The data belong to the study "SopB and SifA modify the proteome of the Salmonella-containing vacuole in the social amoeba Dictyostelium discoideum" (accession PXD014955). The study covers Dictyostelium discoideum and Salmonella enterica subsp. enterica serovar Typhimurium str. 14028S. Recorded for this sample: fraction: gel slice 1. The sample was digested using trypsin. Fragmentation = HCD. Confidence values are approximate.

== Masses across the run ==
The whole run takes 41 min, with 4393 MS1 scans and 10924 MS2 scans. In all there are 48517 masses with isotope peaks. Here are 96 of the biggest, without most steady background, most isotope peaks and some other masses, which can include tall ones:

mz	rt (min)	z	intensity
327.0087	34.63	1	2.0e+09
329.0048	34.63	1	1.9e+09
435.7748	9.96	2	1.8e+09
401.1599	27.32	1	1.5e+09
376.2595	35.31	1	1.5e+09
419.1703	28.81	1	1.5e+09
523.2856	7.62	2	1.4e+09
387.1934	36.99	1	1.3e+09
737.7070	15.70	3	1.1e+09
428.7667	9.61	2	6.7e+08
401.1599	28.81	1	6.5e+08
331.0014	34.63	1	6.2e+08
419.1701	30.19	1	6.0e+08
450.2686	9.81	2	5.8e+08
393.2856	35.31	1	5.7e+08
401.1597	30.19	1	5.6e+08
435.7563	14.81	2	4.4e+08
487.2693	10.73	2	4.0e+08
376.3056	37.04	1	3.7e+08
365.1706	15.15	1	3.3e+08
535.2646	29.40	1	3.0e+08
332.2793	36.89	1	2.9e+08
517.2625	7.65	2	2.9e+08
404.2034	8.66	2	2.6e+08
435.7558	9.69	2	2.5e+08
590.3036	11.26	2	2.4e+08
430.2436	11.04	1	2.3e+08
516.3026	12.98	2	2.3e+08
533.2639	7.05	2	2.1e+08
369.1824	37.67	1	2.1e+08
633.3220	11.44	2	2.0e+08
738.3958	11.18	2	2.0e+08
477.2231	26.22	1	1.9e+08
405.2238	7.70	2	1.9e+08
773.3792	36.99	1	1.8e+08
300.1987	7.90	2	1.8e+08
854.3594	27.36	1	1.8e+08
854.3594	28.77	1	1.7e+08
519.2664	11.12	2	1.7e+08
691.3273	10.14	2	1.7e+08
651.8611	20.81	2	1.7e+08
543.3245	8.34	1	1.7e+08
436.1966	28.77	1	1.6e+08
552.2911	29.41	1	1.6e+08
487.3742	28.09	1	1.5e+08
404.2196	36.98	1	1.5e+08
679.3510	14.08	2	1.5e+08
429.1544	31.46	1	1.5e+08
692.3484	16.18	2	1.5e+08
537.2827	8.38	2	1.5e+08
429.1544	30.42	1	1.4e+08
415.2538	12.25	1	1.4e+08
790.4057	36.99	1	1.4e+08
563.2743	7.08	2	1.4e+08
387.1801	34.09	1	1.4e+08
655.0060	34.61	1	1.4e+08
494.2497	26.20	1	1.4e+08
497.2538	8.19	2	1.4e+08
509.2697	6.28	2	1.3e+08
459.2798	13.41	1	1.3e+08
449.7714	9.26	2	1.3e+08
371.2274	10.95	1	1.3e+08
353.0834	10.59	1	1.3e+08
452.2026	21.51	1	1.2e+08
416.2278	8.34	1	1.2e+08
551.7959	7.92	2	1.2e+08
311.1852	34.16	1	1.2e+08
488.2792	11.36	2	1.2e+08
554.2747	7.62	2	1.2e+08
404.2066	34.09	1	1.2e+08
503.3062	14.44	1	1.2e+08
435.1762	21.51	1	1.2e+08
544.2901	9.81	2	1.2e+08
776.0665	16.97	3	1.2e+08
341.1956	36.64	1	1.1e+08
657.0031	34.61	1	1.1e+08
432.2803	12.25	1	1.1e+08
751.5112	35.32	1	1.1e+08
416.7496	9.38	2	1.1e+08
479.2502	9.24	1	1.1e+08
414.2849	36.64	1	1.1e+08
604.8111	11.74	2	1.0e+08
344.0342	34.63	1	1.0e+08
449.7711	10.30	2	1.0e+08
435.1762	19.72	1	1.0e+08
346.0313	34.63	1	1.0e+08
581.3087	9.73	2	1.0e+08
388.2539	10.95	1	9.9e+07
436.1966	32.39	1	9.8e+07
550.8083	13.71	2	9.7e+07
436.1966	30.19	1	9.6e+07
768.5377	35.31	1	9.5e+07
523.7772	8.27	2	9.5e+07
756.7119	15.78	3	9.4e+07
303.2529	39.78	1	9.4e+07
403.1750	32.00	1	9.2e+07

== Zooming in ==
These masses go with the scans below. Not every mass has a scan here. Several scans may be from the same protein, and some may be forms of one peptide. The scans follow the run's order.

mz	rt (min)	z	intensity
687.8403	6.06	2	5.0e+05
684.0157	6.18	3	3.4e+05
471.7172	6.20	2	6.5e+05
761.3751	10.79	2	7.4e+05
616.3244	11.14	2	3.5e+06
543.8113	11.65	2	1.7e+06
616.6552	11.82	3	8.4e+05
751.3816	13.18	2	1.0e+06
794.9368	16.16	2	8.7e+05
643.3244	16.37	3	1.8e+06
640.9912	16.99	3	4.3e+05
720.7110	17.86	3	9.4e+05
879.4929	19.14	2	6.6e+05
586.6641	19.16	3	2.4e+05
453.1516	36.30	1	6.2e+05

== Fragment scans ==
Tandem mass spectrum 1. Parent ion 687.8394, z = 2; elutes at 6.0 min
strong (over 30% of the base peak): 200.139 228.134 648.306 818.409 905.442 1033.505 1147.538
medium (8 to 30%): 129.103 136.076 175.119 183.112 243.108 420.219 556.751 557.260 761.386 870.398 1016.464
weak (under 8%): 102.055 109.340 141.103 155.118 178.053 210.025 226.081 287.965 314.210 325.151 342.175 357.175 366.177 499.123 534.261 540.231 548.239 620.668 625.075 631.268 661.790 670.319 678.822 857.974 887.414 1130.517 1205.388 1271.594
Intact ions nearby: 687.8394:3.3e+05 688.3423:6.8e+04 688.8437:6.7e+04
Peptide: NLNQSGLNNSSAR
Confidence: secure, 99%
Ions assigned: 905.442 y9, 200.139 a2, 818.409 y8, 228.134 b2, 1147.538 y11, 1033.505 y10, 648.306 y6, 175.119 y1, 243.108 int. NQ, 1016.464 y10-NH3, 761.386 y7, 420.219 y4, 557.260 b5, 342.175 b3, 325.151 b3-NH3, 1130.517 y11-NH3, 534.261 y5

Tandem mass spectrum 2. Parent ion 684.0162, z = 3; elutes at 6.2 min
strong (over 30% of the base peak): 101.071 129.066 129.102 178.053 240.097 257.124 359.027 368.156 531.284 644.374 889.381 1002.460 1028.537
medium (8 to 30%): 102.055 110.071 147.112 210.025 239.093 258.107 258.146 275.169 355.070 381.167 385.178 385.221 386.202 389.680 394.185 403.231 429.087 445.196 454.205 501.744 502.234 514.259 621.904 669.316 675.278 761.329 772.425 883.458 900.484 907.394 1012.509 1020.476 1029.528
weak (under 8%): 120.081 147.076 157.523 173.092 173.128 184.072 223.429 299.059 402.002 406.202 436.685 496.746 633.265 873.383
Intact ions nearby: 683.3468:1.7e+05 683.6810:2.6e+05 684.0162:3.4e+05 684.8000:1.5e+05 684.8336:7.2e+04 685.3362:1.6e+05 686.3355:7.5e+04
Peptide: EQQQHQQIQQQIQQQK as its M+2 isotope
Confidence: secure, 99%
Ions assigned: 240.097 b2-H2O, 644.374 y5, 531.284 y4, 129.102 y1-H2O, 257.124 int. QQ, 101.071 imm(Q), 889.381 b7-H2O, 368.156 b3-H2O, 1028.537 y8, 1002.460 b8-H2O, 514.259 y4-NH3, 900.484 y7, 445.196 b7-H2O 2+, 147.112 y1, 761.329 b6-H2O, 883.458 y7-NH3, 102.055 a1, 907.394 b7, 381.167 b6-H2O 2+, 772.425 y6, 386.202 y3-NH3, 1020.476 b8, 502.234 b8-NH3 2+, 258.146 y2-NH3, 275.169 y2, 501.744 b8-H2O 2+, 454.205 b7 2+, 258.107 b2, 110.071 imm(H), 385.178 int. QQQ, 403.231 y3, 633.265 b5-H2O

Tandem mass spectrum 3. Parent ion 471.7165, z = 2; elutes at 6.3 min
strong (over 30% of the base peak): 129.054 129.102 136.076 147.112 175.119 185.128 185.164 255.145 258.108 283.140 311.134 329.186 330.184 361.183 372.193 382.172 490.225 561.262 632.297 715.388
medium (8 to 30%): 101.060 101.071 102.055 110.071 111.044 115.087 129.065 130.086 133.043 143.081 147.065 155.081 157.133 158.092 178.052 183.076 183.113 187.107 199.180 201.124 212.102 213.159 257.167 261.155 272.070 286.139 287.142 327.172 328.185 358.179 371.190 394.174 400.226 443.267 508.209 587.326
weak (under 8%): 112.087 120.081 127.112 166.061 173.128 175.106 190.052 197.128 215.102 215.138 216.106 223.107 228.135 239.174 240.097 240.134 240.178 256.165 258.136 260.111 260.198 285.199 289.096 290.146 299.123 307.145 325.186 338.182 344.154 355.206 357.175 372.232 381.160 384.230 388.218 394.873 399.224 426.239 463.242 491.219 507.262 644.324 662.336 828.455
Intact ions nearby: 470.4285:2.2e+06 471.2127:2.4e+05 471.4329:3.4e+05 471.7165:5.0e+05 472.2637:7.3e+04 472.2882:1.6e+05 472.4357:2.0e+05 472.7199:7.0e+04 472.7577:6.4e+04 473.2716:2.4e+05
Peptide: (pyro)-QAGAAAEADR
Confidence: secure, 99%
Ions assigned: 561.262 y5, 311.134 b4, 632.297 y6, 175.119 y1, 283.140 a4, 490.225 y4, 361.183 y3, 382.172 b5, 212.102 a3, 102.055 imm(E), 183.076 b2, 101.071 imm(Q), 158.092 y1-NH3, 155.081 a2, 240.097 b3, 112.087 imm(R-NH3), 290.146 y2, 344.154 y3-NH3

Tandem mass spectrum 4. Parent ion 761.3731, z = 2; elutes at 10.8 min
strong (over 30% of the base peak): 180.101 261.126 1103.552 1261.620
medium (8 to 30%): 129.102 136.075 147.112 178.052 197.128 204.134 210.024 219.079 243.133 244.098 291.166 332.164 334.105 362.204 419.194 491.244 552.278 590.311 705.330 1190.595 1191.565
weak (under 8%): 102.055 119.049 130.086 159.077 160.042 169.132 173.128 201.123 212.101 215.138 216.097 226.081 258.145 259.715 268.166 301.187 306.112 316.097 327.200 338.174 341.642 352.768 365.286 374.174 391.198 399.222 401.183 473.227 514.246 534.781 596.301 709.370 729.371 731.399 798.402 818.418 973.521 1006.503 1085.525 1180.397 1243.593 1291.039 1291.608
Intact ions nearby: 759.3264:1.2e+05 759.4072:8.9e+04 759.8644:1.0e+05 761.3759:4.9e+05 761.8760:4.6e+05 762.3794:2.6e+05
Peptide: LM(ox)ASPSTIDVEASGK
Confidence: secure, 99%
Ions assigned: 1103.552 y11, 261.126 b2, 1261.620 y13, 332.164 b3, 1190.595 y12, 419.194 b4, 491.244 y5, 197.128 b2-CH4SO, 291.166 y3, 590.311 y6, 147.112 y1, 552.278 y11 2+, 705.330 y7, 219.079 int. M(ox)A, 129.102 y1-H2O, 204.134 y2, 362.204 y4, 401.183 b4-H2O, 130.086 y1-NH3, 729.371 p-CH4SO 2+, 391.198 a4, 215.138 int. TI, 268.166 b3-CH4SO, 1006.503 y10, 306.112 int. M(ox)AS, 514.246 int. PSTID, 818.418 y8, 399.222 int. PSTI, 102.055 imm(E), 216.097 int. ASG, 159.077 int. AS

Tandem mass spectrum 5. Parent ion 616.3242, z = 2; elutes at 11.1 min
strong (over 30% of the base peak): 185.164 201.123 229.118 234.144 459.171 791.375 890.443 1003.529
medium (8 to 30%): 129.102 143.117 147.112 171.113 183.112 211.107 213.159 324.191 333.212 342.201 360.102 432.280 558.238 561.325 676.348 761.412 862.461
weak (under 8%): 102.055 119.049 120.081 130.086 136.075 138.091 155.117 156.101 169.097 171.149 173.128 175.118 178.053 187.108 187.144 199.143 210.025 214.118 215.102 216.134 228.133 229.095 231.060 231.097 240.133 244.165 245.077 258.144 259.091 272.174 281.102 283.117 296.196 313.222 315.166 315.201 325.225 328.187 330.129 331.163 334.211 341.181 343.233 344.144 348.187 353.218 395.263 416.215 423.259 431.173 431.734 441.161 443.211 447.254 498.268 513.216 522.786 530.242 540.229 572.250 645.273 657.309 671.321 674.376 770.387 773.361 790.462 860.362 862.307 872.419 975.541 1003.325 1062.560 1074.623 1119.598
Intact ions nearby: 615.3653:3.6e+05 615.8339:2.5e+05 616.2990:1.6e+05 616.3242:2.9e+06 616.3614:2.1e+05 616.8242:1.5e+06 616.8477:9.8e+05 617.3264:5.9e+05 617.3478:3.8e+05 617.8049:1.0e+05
Peptide: EVLVDDEVVSK
Confidence: secure, 99%
Ions assigned: 201.123 a2, 791.375 y7, 229.118 b2, 890.443 y8, 185.164 int. VL-CO, 1003.529 y9, 459.171 int. VDDE, 234.144 y2, 333.212 y3, 324.191 b3-H2O, 129.102 y1-H2O, 676.348 y6, 211.107 b2-H2O, 360.102 int. DDE, 342.201 b3, 561.325 y5, 147.112 y1, 213.159 int. VL, 432.280 y4, 344.144 int. DEV, 671.321 b6, 102.055 a1, 423.259 b4-H2O, 216.134 y2-H2O, 130.086 y1-NH3, 443.211 int. LVDD, 328.187 int. LVD, 231.060 int. DD, 245.077 int. DE, 187.108 int. VS, 773.361 y7-H2O, 315.201 y3-H2O, 215.102 int. VD, 330.129 int. VDD, 171.149 int. VV-CO, 199.143 int. VV, 169.097 int. VS-H2O

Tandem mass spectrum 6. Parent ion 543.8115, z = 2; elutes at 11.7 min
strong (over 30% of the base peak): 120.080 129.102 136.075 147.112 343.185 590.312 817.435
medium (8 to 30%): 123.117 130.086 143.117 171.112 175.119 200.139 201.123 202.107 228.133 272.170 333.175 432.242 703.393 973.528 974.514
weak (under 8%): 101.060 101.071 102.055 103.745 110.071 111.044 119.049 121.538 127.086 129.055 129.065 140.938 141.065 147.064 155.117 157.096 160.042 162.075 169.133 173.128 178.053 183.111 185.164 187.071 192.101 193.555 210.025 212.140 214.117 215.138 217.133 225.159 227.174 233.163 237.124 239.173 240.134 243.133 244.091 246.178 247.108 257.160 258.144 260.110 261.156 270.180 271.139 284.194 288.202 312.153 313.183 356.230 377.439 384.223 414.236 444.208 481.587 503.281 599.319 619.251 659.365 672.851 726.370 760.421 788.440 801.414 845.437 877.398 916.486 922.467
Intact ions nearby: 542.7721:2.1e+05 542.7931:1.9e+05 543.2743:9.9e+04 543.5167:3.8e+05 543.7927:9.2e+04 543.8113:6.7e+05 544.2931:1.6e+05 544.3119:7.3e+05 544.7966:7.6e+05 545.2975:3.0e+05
Peptide: LGVNISAVGEK
Confidence: secure, 99%
Ions assigned: 590.312 y6, 817.435 y8, 129.102 y1-H2O, 147.112 y1, 973.528 y10, 703.393 y7, 171.112 b2, 143.117 a2, 333.175 y3, 432.242 y4, 130.086 y1-NH3, 228.133 int. AVG, 503.281 y5, 384.223 b4, 414.236 y4-H2O, 102.055 imm(E), 258.144 y2-H2O, 271.139 int. GVN, 270.180 b3, 356.230 a4

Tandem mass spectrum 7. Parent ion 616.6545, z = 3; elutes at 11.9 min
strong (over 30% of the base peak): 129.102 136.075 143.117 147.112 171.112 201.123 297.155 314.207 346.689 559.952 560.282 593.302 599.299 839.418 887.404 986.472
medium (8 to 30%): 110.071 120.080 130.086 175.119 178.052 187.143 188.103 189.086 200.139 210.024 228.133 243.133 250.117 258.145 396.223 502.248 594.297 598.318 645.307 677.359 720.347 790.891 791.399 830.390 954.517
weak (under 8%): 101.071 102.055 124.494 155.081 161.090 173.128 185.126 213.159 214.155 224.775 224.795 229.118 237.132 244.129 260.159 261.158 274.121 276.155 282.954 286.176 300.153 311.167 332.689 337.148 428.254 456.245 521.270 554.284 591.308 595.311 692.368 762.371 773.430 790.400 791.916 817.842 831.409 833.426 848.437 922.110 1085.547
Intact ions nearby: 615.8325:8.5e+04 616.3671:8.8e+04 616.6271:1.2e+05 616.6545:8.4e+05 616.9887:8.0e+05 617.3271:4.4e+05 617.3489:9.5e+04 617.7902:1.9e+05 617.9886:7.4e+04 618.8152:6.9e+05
Peptide: AVPGTSLHVVGPNDDIEK
Confidence: probable, 90%
Ions assigned: 143.117 a2, 887.404 y8, 986.472 y9, 593.302 int. PGTSLH, 560.282 y16 3+ isotope, 171.112 b2, 129.102 y1-H2O, 839.418 y16 2+, 559.952 y16 3+, 147.112 y1, 110.071 imm(H), 130.086 y1-NH3, 830.390 y7, 258.145 y2-H2O, 790.891 y15 2+, 456.245 int. PGTSL, 102.055 imm(E), 1085.547 y10, 276.155 y2

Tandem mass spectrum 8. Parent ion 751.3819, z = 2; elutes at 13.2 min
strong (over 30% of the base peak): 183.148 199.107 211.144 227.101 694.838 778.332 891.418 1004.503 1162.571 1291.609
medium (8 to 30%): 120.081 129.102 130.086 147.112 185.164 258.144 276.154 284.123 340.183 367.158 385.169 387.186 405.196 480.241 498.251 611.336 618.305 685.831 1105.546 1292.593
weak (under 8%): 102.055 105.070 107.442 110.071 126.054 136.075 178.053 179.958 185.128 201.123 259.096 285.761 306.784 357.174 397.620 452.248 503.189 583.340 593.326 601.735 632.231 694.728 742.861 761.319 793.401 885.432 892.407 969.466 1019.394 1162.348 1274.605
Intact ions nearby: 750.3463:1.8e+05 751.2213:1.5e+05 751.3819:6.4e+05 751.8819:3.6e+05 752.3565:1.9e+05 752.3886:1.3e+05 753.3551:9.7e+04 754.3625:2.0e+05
Peptide: LPEGTIIC(cam)NVEEK
Confidence: secure, 99%
Ions assigned: 694.838 y12 2+, 1162.571 y10, 891.418 y7, 778.332 y6, 183.148 a2, 227.101 int. PE, 199.107 int. PE-CO, 1291.609 y11, 1004.503 y8, 211.144 b2, 685.831 y12-H2O 2+, 147.112 y1, 284.123 int. PEG, 498.251 b5, 276.154 y2, 387.186 y3-H2O, 480.241 b5-H2O, 385.169 int. PEGT, 611.336 b6, 258.144 y2-H2O, 129.102 y1-H2O, 1105.546 y9, 340.183 b3, 405.196 y3, 618.305 y5, 130.086 y1-NH3, 593.326 b6-H2O, 583.340 a6, 102.055 imm(E), 742.861 p-NH3 2+, 503.189 int. C(cam)NVE

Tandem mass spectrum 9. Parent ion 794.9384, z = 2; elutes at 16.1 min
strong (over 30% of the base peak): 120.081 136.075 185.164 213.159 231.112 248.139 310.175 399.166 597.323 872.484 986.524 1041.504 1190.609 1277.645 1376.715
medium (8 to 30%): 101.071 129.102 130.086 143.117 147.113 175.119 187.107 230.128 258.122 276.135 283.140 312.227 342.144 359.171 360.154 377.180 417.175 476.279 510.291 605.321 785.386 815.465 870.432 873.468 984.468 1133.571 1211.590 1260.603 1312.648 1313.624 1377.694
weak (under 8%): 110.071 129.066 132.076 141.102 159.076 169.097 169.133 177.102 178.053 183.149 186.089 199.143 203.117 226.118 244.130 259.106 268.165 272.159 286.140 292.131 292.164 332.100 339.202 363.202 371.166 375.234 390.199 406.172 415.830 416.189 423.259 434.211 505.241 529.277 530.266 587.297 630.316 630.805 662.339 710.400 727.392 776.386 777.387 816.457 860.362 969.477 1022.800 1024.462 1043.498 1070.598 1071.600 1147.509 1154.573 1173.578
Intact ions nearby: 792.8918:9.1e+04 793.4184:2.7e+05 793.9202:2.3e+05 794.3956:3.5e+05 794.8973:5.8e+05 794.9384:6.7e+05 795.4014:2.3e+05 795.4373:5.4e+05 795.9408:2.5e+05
Peptide: IVVSGFNGPIETSIR
Confidence: secure, 99%
Ions assigned: 213.159 b2, 1277.645 y12, 185.164 a2, 872.484 y8, 986.524 y9, 1190.609 y11, 1376.715 y13, 120.081 imm(F), 815.465 y7, 476.279 y4, 175.119 y1, 312.227 b3, 605.321 y5, 226.118 int. VSG-H2O, 1173.578 y11-NH3, 406.172 int. SGFN, 244.130 int. VSG, 416.189 int. FNGP, 375.234 y3, 292.131 int. SGF, 268.165 int. GPI, 587.297 y11-NH3 2+, 630.316 y12-H2O 2+
Likely co-fragmented peptide: QFTGLGNC(cam)ISSIYK (2+, m/z 794.40): 147.113 y1, 276.135 b2, 310.175 y2, 377.180 b3, 423.259 y3, 510.291 y4, 597.323 y5, 870.432 y7, 1041.504 y9, 1312.648 y12

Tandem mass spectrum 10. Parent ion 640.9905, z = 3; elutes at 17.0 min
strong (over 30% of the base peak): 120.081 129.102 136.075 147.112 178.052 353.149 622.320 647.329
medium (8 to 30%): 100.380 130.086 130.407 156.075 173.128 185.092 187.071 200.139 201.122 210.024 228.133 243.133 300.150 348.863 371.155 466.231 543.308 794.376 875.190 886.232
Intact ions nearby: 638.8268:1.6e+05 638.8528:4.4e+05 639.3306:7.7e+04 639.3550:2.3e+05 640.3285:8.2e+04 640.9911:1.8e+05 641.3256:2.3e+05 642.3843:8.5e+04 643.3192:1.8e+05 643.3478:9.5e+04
Peptide: unknown

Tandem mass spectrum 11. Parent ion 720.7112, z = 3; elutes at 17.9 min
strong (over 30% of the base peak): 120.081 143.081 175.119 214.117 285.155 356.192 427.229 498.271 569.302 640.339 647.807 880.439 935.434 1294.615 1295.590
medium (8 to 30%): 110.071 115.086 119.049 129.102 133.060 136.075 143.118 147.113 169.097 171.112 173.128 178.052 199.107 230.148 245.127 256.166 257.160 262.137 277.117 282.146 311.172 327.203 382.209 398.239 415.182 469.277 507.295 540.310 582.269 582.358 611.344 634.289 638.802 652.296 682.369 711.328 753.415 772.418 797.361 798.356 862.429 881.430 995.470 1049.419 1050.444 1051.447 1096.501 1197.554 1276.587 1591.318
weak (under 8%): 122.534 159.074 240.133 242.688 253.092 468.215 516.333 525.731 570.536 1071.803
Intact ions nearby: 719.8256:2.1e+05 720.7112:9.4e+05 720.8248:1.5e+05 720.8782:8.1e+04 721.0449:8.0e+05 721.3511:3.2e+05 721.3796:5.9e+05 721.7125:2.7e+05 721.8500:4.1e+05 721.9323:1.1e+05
Peptide: AAAAAAAAALIPTTDPTTTFADK
Confidence: secure, 99%
Ions assigned: 880.439 y8, 1294.615 y12, 640.339 b9, 120.081 imm(F), 569.302 b8, 427.229 b6, 498.271 b7, 647.807 y12 2+, 214.117 b3, 356.192 b5, 285.155 b4, 143.081 b2, 415.182 int. PTTD, 199.107 int. PT, 753.415 b10, 1096.501 y10, 129.102 y1-H2O, 995.470 y9, 171.112 int. PT-CO, 327.203 int. AAAL, 115.086 a2, 1197.554 y11, 147.113 y1, 262.137 y2, 1276.587 y12-H2O, 257.160 a4, 638.802 y12-H2O 2+, 256.166 int. AAL, 862.429 y8-H2O, 282.146 y5-H2O 2+

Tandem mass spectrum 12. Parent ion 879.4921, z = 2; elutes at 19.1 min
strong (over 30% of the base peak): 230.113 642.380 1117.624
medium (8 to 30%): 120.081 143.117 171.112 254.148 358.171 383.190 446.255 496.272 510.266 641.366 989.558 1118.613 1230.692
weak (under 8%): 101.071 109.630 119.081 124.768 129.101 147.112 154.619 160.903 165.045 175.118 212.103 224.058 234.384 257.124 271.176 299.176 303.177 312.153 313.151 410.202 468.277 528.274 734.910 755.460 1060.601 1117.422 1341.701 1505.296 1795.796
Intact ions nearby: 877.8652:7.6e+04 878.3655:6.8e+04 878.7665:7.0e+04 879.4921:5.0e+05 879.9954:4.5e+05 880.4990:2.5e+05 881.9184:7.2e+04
Peptide: GITQQIGASFIPVDAIK
Confidence: secure, 99%
Ions assigned: 642.380 y6, 1117.624 y11, 230.113 int. TQ, 143.117 a2, 358.171 int. TQQ, 989.558 y9, 383.190 b4-NH3, 1230.692 y12, 496.272 int. PVDAI, 171.112 b2, 641.366 b6, 120.081 imm(F), 446.255 y4, 254.148 b3-H2O, 510.266 b5-H2O, 1060.601 y10, 528.274 b5, 147.112 y1, 755.460 y7, 212.103 int. TQ-H2O, 734.910 y14-H2O 2+, 101.071 imm(Q), 312.153 int. PVD, 257.124 int. QQ, 129.101 y1-H2O

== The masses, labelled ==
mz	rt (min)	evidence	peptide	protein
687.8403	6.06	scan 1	NLNQSGLNNSSAR	DDB_G0292354
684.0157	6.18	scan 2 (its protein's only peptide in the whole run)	EQQQHQQIQQQIQQQK as its M+2 isotope	slc35c1 (rests on one peptide)
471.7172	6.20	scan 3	(pyro)-QAGAAAEADR	eif5b
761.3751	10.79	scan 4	LM(ox)ASPSTIDVEASGK	DDB_G0292354
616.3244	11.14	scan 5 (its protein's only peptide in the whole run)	EVLVDDEVVSK	TM7S3/TM198-like domain-containing protein (Q54PY0) (rests on one peptide)
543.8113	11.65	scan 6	LGVNISAVGEK	eif5b
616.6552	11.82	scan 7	AVPGTSLHVVGPNDDIEK	eif5b
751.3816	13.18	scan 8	LPEGTIIC(cam)NVEEK	rpl8
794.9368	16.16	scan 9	IVVSGFNGPIETSIR	eif5b
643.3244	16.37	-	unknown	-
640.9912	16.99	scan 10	unknown	-
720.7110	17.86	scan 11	AAAAAAAAALIPTTDPTTTFADK	eif5b
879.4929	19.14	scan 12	GITQQIGASFIPVDAIK	eif5b
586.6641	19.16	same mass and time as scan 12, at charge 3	GITQQIGASFIPVDAIK	eif5b
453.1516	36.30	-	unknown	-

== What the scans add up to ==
- Scans 1 and 4: 2 peptides of Probable serine/threonine-protein kinase DDB_G0292354 (DDB_G0292354, Q54DF7). These scans cover residues 322-349 of its 495 residues.
- Scans 3, 6, 7, 9, 11 and 12: 6 peptides of Eukaryotic translation initiation factor 5B (eif5b, Q54XP6). These scans cover residues 318-327, 334-344, 434-456, 492-508, 717-731 and 770-787 of its 1045 residues.